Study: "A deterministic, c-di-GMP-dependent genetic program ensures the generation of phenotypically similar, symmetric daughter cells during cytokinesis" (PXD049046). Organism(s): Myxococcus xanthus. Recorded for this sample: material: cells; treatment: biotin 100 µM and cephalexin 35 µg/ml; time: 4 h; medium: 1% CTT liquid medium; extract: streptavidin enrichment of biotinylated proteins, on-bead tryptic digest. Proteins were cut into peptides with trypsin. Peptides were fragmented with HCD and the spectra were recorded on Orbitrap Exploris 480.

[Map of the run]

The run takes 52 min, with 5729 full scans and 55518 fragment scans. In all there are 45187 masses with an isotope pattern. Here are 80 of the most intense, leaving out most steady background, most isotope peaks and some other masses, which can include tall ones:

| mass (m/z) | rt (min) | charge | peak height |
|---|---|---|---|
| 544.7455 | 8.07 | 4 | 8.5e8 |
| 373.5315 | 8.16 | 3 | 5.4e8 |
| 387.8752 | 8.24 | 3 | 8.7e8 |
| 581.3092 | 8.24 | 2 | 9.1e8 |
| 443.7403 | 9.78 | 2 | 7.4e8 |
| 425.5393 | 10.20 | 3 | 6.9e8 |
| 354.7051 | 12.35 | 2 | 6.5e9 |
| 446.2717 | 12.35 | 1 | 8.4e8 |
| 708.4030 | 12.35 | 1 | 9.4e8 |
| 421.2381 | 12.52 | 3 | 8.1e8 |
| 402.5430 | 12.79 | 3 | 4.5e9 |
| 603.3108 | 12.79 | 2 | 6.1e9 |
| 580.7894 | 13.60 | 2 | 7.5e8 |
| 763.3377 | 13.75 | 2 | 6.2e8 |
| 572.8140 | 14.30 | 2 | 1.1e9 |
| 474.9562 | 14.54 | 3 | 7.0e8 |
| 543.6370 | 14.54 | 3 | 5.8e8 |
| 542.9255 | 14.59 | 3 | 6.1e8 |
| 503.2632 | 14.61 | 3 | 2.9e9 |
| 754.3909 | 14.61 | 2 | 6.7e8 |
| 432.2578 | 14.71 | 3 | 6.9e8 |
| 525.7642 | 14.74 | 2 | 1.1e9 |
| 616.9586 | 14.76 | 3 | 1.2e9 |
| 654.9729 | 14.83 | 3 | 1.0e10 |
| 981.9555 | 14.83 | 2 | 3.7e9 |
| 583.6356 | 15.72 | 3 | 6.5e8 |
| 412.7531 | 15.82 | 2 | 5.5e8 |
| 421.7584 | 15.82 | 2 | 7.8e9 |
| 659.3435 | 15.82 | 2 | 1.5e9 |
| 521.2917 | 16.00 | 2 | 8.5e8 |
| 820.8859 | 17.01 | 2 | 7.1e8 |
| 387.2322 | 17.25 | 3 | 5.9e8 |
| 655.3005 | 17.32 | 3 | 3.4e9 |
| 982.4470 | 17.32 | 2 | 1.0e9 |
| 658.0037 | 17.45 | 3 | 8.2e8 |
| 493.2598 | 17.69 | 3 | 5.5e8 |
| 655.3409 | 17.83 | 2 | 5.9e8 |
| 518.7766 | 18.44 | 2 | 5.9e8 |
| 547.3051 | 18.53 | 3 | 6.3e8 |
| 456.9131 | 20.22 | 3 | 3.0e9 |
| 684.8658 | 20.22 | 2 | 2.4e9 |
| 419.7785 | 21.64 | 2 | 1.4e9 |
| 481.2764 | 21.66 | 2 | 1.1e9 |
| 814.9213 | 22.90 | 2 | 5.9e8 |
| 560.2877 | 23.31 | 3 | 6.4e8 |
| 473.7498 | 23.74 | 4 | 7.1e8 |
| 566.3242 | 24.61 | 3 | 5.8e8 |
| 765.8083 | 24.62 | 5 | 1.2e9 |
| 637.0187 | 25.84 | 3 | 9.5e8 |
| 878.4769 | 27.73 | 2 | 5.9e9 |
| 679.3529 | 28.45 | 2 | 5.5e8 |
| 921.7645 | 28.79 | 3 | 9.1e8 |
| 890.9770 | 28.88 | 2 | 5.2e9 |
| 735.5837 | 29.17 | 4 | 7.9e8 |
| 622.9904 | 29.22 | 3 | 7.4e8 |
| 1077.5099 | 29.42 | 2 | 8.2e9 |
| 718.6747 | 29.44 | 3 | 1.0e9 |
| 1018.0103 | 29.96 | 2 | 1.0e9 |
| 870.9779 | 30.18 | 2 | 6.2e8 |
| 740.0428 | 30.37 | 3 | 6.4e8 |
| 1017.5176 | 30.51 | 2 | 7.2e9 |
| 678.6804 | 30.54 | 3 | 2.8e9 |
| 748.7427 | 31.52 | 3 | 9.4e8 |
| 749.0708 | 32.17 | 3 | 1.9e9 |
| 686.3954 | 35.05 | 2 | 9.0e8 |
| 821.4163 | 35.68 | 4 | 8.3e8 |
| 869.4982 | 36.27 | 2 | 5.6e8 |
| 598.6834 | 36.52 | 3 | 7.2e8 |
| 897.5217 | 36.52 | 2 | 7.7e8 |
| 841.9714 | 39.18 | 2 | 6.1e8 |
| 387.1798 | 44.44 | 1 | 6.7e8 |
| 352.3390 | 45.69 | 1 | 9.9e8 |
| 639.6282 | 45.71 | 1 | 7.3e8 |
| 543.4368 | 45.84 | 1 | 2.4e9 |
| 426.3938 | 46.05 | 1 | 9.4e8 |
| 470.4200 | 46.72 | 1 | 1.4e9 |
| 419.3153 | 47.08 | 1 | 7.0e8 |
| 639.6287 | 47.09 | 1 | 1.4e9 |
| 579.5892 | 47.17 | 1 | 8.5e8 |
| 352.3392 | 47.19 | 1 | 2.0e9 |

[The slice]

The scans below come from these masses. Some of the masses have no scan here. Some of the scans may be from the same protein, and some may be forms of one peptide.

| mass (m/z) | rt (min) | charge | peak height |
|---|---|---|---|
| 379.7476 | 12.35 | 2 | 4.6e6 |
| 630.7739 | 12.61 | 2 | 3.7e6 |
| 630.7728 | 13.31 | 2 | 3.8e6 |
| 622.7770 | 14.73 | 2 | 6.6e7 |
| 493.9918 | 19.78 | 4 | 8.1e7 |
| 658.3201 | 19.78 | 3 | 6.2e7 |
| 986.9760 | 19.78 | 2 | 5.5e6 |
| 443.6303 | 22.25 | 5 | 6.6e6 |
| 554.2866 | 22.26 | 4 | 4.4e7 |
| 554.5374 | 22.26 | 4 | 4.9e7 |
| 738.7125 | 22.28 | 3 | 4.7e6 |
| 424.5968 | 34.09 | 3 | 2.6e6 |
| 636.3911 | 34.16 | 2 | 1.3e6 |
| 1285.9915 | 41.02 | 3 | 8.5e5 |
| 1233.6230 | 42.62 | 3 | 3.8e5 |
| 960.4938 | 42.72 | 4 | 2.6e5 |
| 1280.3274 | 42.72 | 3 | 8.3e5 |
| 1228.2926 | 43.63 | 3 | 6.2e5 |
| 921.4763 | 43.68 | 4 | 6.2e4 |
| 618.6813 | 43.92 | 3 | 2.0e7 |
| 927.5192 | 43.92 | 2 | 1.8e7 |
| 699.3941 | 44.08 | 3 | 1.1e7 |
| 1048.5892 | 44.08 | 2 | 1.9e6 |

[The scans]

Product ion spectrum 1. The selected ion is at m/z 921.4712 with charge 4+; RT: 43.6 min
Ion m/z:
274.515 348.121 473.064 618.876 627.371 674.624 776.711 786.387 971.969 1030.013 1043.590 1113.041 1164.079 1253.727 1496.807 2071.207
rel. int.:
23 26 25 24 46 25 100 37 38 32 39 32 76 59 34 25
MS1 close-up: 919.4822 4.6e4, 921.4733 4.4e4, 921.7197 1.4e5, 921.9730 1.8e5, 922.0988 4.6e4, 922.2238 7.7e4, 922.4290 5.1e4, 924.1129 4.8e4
Best match: QQMIEGVAEVDDQLGELFLADQPISNEALIAAVR - tentative
Source protein: Elongation factor G 1 (fusA1, Q1D9P5), if the peptide is right
Labelled peaks: 1043.590 (y10+), 1253.727 (y12+), 627.371 (y12++), 1496.807 (y14+), 786.387 (b7+)

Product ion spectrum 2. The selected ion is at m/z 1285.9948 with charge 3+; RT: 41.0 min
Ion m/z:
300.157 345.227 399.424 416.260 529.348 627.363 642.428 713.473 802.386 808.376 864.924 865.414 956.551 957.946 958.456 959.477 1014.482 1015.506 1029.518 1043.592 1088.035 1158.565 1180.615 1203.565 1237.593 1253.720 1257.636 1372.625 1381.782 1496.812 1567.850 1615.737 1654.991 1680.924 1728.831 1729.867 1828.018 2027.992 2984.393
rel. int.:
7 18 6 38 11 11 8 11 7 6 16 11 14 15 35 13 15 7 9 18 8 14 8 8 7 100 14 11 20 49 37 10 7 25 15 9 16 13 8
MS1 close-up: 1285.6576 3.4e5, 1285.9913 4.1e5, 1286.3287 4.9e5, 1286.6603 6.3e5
Best match: RQQM(ox)IEGVAEVDDQLGELFLADQPISNEALIAAVR at M+1 - fairly confident
Source protein: Elongation factor G 1 (fusA1, Q1D9P5)
Labelled peaks: 345.227 (y3+), 416.260 (y4+), 529.348 (y5+), 642.428 (y6+), 713.473 (y7+), 956.551 (y9+), 1043.592 (y10+), 1253.720 (y12+), 627.363 (y12++), 1381.782 (y13+), 1496.812 (y14+), 1567.850 (y15+), 1680.924 (y16+), 1828.018 (y17+), 802.386 (b6+), 1029.518 (b9+), 1158.565 (b10+), 1257.636 (b11+), 1372.625 (b12+), 1615.737 (b14+), 808.376 (b14++), 1728.831 (b15+), 864.924 (b15++), 957.946 (b17++), 2027.992 (b18+), 1014.482 (b18++), 1088.035 (b19++), 1237.593 (b22++), 300.157 (internal-IEG), 958.456 (b17++ iso1)

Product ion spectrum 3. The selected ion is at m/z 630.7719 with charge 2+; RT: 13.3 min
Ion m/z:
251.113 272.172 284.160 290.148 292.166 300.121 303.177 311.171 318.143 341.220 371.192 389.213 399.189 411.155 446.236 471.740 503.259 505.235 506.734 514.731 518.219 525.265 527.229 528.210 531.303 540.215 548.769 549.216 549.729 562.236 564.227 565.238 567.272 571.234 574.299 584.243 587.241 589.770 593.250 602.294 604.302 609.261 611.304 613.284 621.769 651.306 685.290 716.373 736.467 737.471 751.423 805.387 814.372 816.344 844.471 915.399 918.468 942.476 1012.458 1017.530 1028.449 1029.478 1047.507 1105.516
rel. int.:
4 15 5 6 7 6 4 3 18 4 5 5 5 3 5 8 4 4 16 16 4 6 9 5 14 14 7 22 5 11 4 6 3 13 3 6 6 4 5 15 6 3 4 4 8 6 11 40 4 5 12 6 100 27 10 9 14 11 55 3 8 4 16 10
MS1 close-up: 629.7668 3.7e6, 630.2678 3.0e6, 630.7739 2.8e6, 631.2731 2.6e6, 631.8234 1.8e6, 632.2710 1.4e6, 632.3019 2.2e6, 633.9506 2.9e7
Best match: M(ox)TPVMC(cam)GSAYK - confident
Source protein: Elongation factor G 1 (fusA1, Q1D9P5)
Labelled peaks: 525.265 (y5+), 685.290 (y6+), 816.344 (y7+), 915.399 (y8+), 1012.458 (y9+), 506.734 (y9++), 292.166 (y2-H2O+), 318.143 (a3+), 621.769 (p-H2O++)

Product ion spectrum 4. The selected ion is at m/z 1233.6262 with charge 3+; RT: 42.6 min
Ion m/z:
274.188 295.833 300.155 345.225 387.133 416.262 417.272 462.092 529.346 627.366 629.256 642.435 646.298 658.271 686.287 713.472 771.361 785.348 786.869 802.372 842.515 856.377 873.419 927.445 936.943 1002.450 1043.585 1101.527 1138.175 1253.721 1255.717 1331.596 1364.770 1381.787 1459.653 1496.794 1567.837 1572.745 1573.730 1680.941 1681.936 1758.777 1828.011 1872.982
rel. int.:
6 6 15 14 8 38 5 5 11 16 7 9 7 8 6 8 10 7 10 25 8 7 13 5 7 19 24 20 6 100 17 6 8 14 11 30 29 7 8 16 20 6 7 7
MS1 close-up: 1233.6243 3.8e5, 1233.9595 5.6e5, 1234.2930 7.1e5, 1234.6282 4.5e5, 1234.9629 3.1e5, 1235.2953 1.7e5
Best match: QQM(ox)IEGVAEVDDQLGELFLADQPISNEALIAAVR - confident
Source protein: Elongation factor G 1 (fusA1, Q1D9P5)
Labelled peaks: 274.188 (y2+), 345.225 (y3+), 416.262 (y4+), 529.346 (y5+), 642.435 (y6+), 713.472 (y7+), 842.515 (y8+), 1043.585 (y10+), 1253.721 (y12+), 627.366 (y12++), 1381.787 (y13+), 1496.794 (y14+), 1567.837 (y15+), 1680.941 (y16+), 1828.011 (y17+), 646.298 (b5+), 802.372 (b7+), 873.419 (b8+), 1002.450 (b9+), 1101.527 (b10+), 1331.596 (b12+), 1459.653 (b13+), 1572.745 (b14+), 1758.777 (b16+), 1364.770 (y13-NH3+), 387.133 (b3-NH3+), 629.256 (b5-NH3+), 686.287 (b6-NH3+), 785.348 (b7-NH3+), 856.377 (b8-NH3+), 300.155 (internal-IEG), 1681.936 (y16+ iso1)

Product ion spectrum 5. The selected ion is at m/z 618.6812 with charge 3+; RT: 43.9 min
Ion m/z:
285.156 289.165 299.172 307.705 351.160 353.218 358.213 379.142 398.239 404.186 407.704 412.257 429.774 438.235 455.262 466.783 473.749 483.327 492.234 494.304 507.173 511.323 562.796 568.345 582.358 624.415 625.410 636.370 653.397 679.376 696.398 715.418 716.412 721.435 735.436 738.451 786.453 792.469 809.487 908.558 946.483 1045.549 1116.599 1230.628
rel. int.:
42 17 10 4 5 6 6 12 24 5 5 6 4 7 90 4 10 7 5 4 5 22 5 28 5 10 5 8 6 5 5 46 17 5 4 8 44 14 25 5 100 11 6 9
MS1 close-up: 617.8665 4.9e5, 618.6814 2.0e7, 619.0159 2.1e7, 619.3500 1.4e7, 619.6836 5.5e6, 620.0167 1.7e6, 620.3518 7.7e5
Best match: GVQLLLNAVC(cam)AFLPNPK - confident
Source protein: Elongation factor G 1 (fusA1, Q1D9P5)
Labelled peaks: 358.213 (y3+), 455.262 (y4+), 568.345 (y5+), 715.418 (y6+), 786.453 (y7+), 946.483 (y8+), 473.749 (y8++), 1045.549 (y9+), 1116.599 (y10+), 1230.628 (y11+), 285.156 (b3+), 398.239 (b4+), 511.323 (b5+), 624.415 (b6+), 738.451 (b7+), 809.487 (b8+), 908.558 (b9+), 438.235 (y4-NH3+), 494.304 (b5-NH3+), 721.435 (b7-NH3+), 792.469 (b8-NH3+), 483.327 (a5+), 299.172 (internal-LNA), 379.142 (internal-C(cam)AF), 412.257 (internal-LLNA)

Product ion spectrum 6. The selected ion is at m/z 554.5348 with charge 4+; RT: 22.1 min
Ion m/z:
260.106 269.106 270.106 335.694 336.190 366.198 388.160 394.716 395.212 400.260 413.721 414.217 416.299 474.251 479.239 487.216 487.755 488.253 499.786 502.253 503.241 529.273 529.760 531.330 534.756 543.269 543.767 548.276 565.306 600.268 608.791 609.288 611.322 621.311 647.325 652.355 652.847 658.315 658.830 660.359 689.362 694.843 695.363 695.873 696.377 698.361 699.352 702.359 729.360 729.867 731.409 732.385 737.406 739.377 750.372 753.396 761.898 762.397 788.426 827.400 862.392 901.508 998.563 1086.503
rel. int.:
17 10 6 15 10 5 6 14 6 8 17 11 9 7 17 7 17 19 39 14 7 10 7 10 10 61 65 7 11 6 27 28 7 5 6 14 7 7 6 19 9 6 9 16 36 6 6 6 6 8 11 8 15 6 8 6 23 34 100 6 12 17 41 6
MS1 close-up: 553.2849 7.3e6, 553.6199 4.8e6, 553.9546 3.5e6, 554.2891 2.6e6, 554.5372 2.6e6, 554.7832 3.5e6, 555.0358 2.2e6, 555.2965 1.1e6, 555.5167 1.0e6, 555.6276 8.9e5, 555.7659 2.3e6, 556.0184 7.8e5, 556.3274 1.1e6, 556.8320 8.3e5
Best match: LNHHPVQMQMPIGAEDRLK at M+1 - fairly confident
Source protein: Elongation factor G 1 (fusA1, Q1D9P5)
Labelled peaks: 416.299 (y3+), 531.330 (y4+), 731.409 (y6+), 788.426 (y7+), 394.716 (y7++), 901.508 (y8+), 998.563 (y9+), 499.786 (y9++), 565.306 (y10++), 502.253 (b4+), 413.721 (b7++), 479.239 (b8++), 543.269 (b9++), 608.791 (b10++), 750.372 (y13-NH3++), 534.756 (b9-NH3++), 260.106 (internal-QM), 543.767 (b9++ iso1), 609.288 (b10++ iso1)

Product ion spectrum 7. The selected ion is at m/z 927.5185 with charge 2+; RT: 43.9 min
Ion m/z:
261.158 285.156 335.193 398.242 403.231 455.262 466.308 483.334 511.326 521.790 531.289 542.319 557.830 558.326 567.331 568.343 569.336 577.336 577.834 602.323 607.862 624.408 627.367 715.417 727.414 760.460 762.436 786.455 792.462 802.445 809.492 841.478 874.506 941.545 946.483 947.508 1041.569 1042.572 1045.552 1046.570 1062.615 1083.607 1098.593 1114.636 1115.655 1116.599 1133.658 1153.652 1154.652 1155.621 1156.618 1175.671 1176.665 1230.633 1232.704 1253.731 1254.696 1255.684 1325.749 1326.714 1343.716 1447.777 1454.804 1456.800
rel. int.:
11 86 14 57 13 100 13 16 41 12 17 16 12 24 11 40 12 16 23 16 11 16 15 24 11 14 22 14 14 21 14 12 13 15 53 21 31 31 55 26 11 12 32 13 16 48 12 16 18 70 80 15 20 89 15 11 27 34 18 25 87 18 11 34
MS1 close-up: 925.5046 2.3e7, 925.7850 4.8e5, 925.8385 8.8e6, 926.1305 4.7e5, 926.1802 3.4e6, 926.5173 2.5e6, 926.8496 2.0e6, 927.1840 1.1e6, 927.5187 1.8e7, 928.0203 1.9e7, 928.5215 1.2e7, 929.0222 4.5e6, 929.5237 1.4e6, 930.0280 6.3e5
Same neutral mass as scan 5, at another charge and at about the same time. Shared peaks include scan 5's y4+, y5+, y6+, y7+, y8+, y9+, y10+ and y11+.
Best match: GVQLLLNAVC(cam)AFLPNPK - confident
Source protein: Elongation factor G 1 (fusA1, Q1D9P5)
Labelled peaks: 455.262 (y4+), 568.343 (y5+), 715.417 (y6+), 786.455 (y7+), 946.483 (y8+), 1045.552 (y9+), 1116.599 (y10+), 1230.633 (y11+), 1343.716 (y12+), 1456.800 (y13+), 285.156 (b3+), 398.242 (b4+), 511.326 (b5+), 624.408 (b6+), 809.492 (b8+), 792.462 (b8-NH3+), 261.158 (internal-FL)

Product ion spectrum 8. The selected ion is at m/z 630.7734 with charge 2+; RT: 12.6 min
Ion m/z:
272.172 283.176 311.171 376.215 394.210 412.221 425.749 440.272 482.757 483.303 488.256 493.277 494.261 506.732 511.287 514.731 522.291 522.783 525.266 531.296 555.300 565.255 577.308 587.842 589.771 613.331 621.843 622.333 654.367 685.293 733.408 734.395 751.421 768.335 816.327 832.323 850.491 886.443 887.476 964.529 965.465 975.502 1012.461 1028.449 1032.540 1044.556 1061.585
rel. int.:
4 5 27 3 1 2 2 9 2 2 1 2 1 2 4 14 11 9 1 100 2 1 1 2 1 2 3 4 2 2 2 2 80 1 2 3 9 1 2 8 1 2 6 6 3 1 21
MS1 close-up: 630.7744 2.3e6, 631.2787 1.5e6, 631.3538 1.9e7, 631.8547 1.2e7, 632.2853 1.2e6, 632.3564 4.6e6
Best match: MTPVM(ox)C(cam)GSAYK - fairly confident
Source protein: Elongation factor G 1 (fusA1, Q1D9P5)
Labelled peaks: 525.266 (y5+), 685.293 (y6+), 832.323 (y7+), 1028.449 (y9+), 514.731 (y9++), 565.255 (y10++), 768.335 (y7-CH4SO+)
Likely co-fragmented peptide: SLPNVPVDHKR [z=2] - 412.221 (b4+), 440.272 (y3+), 511.287 (b5+), 555.300 (y4+), 654.367 (y5+), 751.421 (y6+), 850.491 (y7+), 964.529 (y8+), 1061.585 (y9+)

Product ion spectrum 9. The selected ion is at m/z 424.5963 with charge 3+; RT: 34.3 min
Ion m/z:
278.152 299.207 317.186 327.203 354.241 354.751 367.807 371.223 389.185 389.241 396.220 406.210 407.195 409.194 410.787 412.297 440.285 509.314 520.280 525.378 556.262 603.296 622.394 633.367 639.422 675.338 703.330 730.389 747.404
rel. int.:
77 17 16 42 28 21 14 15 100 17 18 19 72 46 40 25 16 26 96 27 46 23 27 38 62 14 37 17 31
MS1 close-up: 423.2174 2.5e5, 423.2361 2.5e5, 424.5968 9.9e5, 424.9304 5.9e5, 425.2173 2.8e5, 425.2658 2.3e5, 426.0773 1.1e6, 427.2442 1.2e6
Best match: LKGLINLIEMK - confident
Source protein: Elongation factor G 1 (fusA1, Q1D9P5)
Labelled peaks: 278.152 (y2+), 407.195 (y3+), 520.280 (y4+), 633.367 (y5+), 317.186 (y5++), 747.404 (y6+), 299.207 (b3+), 412.297 (b4+), 525.378 (b5+), 639.422 (b6+), 389.185 (y3-H2O+), 730.389 (y6-NH3+), 622.394 (b6-NH3+)

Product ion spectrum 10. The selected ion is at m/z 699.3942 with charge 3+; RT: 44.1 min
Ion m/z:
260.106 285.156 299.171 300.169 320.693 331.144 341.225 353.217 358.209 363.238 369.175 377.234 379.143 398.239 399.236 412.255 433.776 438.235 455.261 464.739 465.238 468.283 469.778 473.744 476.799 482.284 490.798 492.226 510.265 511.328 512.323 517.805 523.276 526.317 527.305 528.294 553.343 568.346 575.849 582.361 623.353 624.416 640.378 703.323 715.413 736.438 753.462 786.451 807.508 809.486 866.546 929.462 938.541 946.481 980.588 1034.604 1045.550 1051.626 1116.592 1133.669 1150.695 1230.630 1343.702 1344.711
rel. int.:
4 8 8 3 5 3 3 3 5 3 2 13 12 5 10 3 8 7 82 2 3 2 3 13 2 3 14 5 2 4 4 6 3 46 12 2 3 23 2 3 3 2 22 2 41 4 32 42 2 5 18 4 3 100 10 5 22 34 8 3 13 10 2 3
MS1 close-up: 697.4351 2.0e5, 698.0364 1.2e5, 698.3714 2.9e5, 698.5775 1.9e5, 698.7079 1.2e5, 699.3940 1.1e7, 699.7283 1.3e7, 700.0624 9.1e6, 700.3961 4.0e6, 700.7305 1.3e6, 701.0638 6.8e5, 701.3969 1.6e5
Compared with scan 7, this peptide measures about 242.14 Da heavier. Recurring here: scan 7's y5+, y6+, y7+, y8+, y9+, y10+, y11+ and y12+. Shifted by that mass: scan 7's b4+ to 640.378 (b6+ here), b5+ to 753.462 (b7+ here), b6+ to 866.546 (b8+ here), b8+ to 1051.626 (b10+ here).
Best match: NKGVQLLLNAVC(cam)AFLPNPK - confident
Source protein: Elongation factor G 1 (fusA1, Q1D9P5)
Labelled peaks: 358.209 (y3+), 455.261 (y4+), 568.346 (y5+), 715.413 (y6+), 786.451 (y7+), 946.481 (y8+), 473.744 (y8++), 1045.550 (y9+), 523.276 (y9++), 1116.592 (y10+), 1230.630 (y11+), 1343.702 (y12+), 300.169 (b3+), 399.236 (b4+), 640.378 (b6+), 320.693 (b6++), 753.462 (b7+), 377.234 (b7++), 866.546 (b8+), 433.776 (b8++), 980.588 (b9+), 490.798 (b9++), 1051.626 (b10+), 526.317 (b10++), 1150.695 (b11+), 575.849 (b11++), 438.235 (y4-NH3+), 929.462 (y8-NH3+), 510.265 (b5-NH3+), 623.353 (b6-NH3+), 736.438 (b7-NH3+), 482.284 (b9-NH3++), 1034.604 (b10-NH3+), 517.805 (b10-NH3++), 1133.669 (b11-NH3+), 260.106 (internal-VC(cam)), 285.156 (internal-GVQ), 299.171 (internal-LNA), 331.144 (internal-AVC(cam)), 379.143 (internal-C(cam)AF), 398.239 (internal-GVQL), 412.255 (internal-LLNA), 492.226 (internal-C(cam)AFL), 1344.711 (y12+ iso1)

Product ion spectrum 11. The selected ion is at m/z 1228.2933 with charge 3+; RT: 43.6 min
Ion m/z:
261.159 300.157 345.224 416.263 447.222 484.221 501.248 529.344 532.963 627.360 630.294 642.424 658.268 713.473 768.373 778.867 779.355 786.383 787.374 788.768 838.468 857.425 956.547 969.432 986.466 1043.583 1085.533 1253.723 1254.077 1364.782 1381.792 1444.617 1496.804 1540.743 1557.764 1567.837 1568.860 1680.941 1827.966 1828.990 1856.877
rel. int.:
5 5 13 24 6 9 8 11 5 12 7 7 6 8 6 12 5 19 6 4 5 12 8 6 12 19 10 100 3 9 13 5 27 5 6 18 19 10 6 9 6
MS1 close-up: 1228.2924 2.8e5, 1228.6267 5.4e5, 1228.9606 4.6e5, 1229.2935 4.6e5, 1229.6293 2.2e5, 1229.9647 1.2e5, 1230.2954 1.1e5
Compared with scan 4, this peptide measures about 16.00 Da lighter. Recurring here: scan 4's y7+, y10+, y12+, y12++, y13+, y14+, y15+ and y16+. Shifted by that mass: that scan's b5+ to 630.294, b7+ to 786.383, b8+ to 857.425, b9+ to 986.466, b10+ to 1085.533.
Best match: QQMIEGVAEVDDQLGELFLADQPISNEALIAAVR - confident
Source protein: Elongation factor G 1 (fusA1, Q1D9P5)
Labelled peaks: 345.224 (y3+), 416.263 (y4+), 529.344 (y5+), 642.424 (y6+), 713.473 (y7+), 956.547 (y9+), 1043.583 (y10+), 1253.723 (y12+), 627.360 (y12++), 1381.792 (y13+), 1496.804 (y14+), 1567.837 (y15+), 1680.941 (y16+), 1827.966 (y17+), 501.248 (b4+), 630.294 (b5+), 786.383 (b7+), 857.425 (b8+), 986.466 (b9+), 1085.533 (b10+), 484.221 (b4-NH3+), 768.373 (b7-H2O+), 969.432 (b9-NH3+), 261.159 (internal-LF), 300.157 (internal-IEG), 447.222 (internal-GELF)

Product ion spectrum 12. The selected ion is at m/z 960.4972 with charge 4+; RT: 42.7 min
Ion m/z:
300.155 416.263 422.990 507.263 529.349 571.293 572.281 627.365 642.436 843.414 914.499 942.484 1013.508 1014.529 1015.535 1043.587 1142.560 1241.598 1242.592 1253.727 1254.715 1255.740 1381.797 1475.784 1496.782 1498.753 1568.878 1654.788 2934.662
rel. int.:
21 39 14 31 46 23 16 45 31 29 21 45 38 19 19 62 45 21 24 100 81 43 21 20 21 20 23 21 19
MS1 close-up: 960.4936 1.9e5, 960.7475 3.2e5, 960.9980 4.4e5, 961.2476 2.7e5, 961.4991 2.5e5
Against scan 11, the neutral mass is about 156.10 Da heavier. Recurring here: scan 11's y4+, y5+, y6+, y10+, y12+, y12++, y13+ and y14+. Moved by the same mass: scan 11's b7+ to 942.484 (b8+ here), b8+ to 1013.508 (b9+ here), b9+ to 1142.560 (b10+ here).
Best match: RQQMIEGVAEVDDQLGELFLADQPISNEALIAAVR - fairly confident
Source protein: Elongation factor G 1 (fusA1, Q1D9P5)
Labelled peaks: 416.263 (y4+), 529.349 (y5+), 642.436 (y6+), 1043.587 (y10+), 1253.727 (y12+), 627.365 (y12++), 1381.797 (y13+), 1496.782 (y14+), 914.499 (y17++), 1498.753 (y28++), 843.414 (b7+), 942.484 (b8+), 1013.508 (b9+), 507.263 (b9++), 1142.560 (b10+), 300.155 (internal-IEG)

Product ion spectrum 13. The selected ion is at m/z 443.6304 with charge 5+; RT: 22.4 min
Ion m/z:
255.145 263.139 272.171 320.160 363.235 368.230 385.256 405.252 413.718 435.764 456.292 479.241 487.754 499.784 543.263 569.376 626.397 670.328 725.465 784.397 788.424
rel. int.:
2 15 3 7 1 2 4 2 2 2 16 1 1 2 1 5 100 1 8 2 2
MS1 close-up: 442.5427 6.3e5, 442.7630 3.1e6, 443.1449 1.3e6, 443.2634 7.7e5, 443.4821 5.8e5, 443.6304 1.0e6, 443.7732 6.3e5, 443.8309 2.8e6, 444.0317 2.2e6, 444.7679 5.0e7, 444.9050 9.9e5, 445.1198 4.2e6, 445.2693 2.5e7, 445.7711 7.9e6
Best match: LNHHPVQMQMPIGAEDRLK - fairly confident
Source protein: Elongation factor G 1 (fusA1, Q1D9P5)
Labelled peaks: 788.424 (y7+), 499.784 (y9++), 413.718 (b7++), 479.241 (b8++), 543.263 (b9++)

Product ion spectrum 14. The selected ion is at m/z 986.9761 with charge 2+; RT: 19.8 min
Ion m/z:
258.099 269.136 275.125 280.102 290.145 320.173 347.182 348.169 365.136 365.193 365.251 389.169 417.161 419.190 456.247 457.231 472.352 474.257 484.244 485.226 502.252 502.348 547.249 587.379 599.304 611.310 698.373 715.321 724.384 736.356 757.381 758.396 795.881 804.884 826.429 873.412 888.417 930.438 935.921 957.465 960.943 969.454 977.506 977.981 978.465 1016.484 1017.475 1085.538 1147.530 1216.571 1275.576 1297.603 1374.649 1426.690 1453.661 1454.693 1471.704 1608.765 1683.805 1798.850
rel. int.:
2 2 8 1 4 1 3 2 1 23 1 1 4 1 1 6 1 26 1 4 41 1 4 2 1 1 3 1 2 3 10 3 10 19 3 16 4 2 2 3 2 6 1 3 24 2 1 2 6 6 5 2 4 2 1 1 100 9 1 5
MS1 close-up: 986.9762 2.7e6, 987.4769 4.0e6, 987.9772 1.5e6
Best match: LNHHPVQMQMPIGAEDR - confident
Source protein: Elongation factor G 1 (fusA1, Q1D9P5)
Labelled peaks: 290.145 (y2+), 419.190 (y3+), 547.249 (y5+), 757.381 (y7+), 888.417 (y8+), 1016.484 (y9+), 1147.530 (y10+), 1275.576 (y11+), 1374.649 (y12+), 1471.704 (y13+), 736.356 (y13++), 1608.765 (y14+), 804.884 (y14++), 873.412 (y15++), 930.438 (y16++), 365.193 (b3+), 502.252 (b4+), 599.304 (b5+), 698.373 (b6+), 826.429 (b7+), 957.465 (b8+), 1085.538 (b9+), 1216.571 (b10+), 1426.690 (b12+), 1683.805 (b15+), 1798.850 (b16+), 1454.693 (y13-NH3+), 795.881 (y14-H2O++), 347.182 (b3-H2O+), 348.169 (b3-NH3+), 484.244 (b4-H2O+), 485.226 (b4-NH3+), 474.257 (a4+), 977.981 (p-H2O++), 978.465 (p-NH3++), 275.125 (internal-HH), 389.169 (internal-NHH), 715.321 (internal-PVQMQM)

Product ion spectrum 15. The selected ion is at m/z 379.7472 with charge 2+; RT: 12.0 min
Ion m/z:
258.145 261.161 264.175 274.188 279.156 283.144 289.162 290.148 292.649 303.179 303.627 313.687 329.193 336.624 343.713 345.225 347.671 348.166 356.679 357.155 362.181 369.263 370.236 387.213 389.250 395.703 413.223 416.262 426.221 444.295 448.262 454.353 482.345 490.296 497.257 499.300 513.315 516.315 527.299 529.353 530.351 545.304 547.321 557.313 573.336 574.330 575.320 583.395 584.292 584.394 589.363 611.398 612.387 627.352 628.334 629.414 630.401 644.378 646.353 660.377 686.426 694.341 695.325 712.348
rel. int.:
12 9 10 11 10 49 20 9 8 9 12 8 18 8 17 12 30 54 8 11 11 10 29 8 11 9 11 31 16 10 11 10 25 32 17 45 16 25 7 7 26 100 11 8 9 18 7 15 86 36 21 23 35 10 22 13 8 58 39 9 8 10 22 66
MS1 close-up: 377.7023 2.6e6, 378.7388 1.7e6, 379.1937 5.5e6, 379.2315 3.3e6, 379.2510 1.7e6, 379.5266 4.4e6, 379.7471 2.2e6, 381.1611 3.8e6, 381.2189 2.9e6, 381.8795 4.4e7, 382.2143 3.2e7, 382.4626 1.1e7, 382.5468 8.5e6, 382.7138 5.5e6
Best match: RATIGLK - fairly confident
Source protein: Elongation factor G 1 (fusA1, Q1D9P5)
Labelled peaks: 329.193 (b3+), 499.300 (b5+), 612.387 (b6+)
Likely co-fragmented peptide: YFIQSAHNR [z=3] - 289.162 (y2+), 426.221 (y3+), 497.257 (y4+), 584.292 (y5+), 712.348 (y6+)

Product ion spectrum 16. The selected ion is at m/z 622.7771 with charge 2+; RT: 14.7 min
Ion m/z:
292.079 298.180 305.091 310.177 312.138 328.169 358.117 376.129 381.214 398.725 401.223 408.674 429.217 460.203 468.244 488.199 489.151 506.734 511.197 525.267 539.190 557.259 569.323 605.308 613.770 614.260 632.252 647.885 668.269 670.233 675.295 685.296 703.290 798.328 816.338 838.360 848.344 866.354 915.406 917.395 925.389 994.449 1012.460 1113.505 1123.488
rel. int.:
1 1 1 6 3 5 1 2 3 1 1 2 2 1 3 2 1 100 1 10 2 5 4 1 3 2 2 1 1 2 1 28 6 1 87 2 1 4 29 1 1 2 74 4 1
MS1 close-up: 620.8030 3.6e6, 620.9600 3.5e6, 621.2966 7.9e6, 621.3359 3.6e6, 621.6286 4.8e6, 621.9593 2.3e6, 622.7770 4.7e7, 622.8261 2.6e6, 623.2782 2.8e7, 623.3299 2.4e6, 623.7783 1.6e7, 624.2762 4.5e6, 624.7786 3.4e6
Relative to scan 3, the neutral mass is about 15.99 Da lighter. The peaks in common include that scan's y5+, y6+, y7+, y8+, y9+ and y9++.
Best match: MTPVMC(cam)GSAYK - confident
Source protein: Elongation factor G 1 (fusA1, Q1D9P5)
Labelled peaks: 310.177 (y2+), 381.214 (y3+), 468.244 (y4+), 525.267 (y5+), 685.296 (y6+), 816.338 (y7+), 408.674 (y7++), 915.406 (y8+), 1012.460 (y9+), 506.734 (y9++), 1113.505 (y10+), 557.259 (y10++), 429.217 (b4+), 668.269 (y6-NH3+), 798.328 (y7-H2O+), 994.449 (y9-H2O+), 312.138 (b3-H2O+), 401.223 (a4+), 613.770 (p-H2O++), 614.260 (p-NH3++), 292.079 (internal-MC(cam)), 305.091 (internal-C(cam)GS), 328.169 (internal-PVM), 376.129 (internal-C(cam)GSA), 488.199 (internal-PVMC(cam)), 632.252 (internal-PVMC(cam)GS)

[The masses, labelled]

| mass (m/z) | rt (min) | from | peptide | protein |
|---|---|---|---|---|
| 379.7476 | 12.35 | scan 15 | RATIGLK | fusA1 |
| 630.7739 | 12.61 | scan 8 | MTPVM(ox)C(cam)GSAYK | fusA1 |
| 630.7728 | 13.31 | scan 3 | M(ox)TPVMC(cam)GSAYK | fusA1 |
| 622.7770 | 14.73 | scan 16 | MTPVMC(cam)GSAYK | fusA1 |
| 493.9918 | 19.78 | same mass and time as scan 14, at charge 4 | LNHHPVQMQMPIGAEDR | fusA1 |
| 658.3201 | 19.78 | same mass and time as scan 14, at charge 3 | LNHHPVQMQMPIGAEDR | fusA1 |
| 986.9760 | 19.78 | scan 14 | LNHHPVQMQMPIGAEDR | fusA1 |
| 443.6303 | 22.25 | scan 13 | LNHHPVQMQMPIGAEDRLK | fusA1 |
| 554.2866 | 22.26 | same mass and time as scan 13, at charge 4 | LNHHPVQMQMPIGAEDRLK | fusA1 |
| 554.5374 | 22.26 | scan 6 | LNHHPVQMQMPIGAEDRLK at M+1 | fusA1 |
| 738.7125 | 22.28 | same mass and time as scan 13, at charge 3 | LNHHPVQMQMPIGAEDRLK | fusA1 |
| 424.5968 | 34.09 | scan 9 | LKGLINLIEMK | fusA1 |
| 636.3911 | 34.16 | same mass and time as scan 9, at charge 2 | LKGLINLIEMK | fusA1 |
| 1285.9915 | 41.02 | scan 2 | RQQM(ox)IEGVAEVDDQLGELFLADQPISNEALIAAVR at M+1 | fusA1 |
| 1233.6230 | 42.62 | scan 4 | QQM(ox)IEGVAEVDDQLGELFLADQPISNEALIAAVR | fusA1 |
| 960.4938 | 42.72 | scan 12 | RQQMIEGVAEVDDQLGELFLADQPISNEALIAAVR | fusA1 |
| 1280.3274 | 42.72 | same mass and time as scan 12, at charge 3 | RQQMIEGVAEVDDQLGELFLADQPISNEALIAAVR | fusA1 |
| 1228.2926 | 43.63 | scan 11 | QQMIEGVAEVDDQLGELFLADQPISNEALIAAVR | fusA1 |
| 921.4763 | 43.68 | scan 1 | QQMIEGVAEVDDQLGELFLADQPISNEALIAAVR (uncertain) | fusA1, if the peptide is right |
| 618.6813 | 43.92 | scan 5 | GVQLLLNAVC(cam)AFLPNPK | fusA1 |
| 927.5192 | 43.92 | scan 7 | GVQLLLNAVC(cam)AFLPNPK | fusA1 |
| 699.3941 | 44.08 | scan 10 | NKGVQLLLNAVC(cam)AFLPNPK | fusA1 |
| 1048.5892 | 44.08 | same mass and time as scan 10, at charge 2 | NKGVQLLLNAVC(cam)AFLPNPK | fusA1 |

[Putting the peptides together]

- Scans 2, 3, 4, 5, 6, 7, 8, 9, 10, 11, 12, 13, 14, 15 and 16: 9 peptides of Elongation factor G 1 (fusA1, Q1D9P5). These scans cover residues 158-185 and 214-285 of its 704 residues. Scan 1 may belong here too.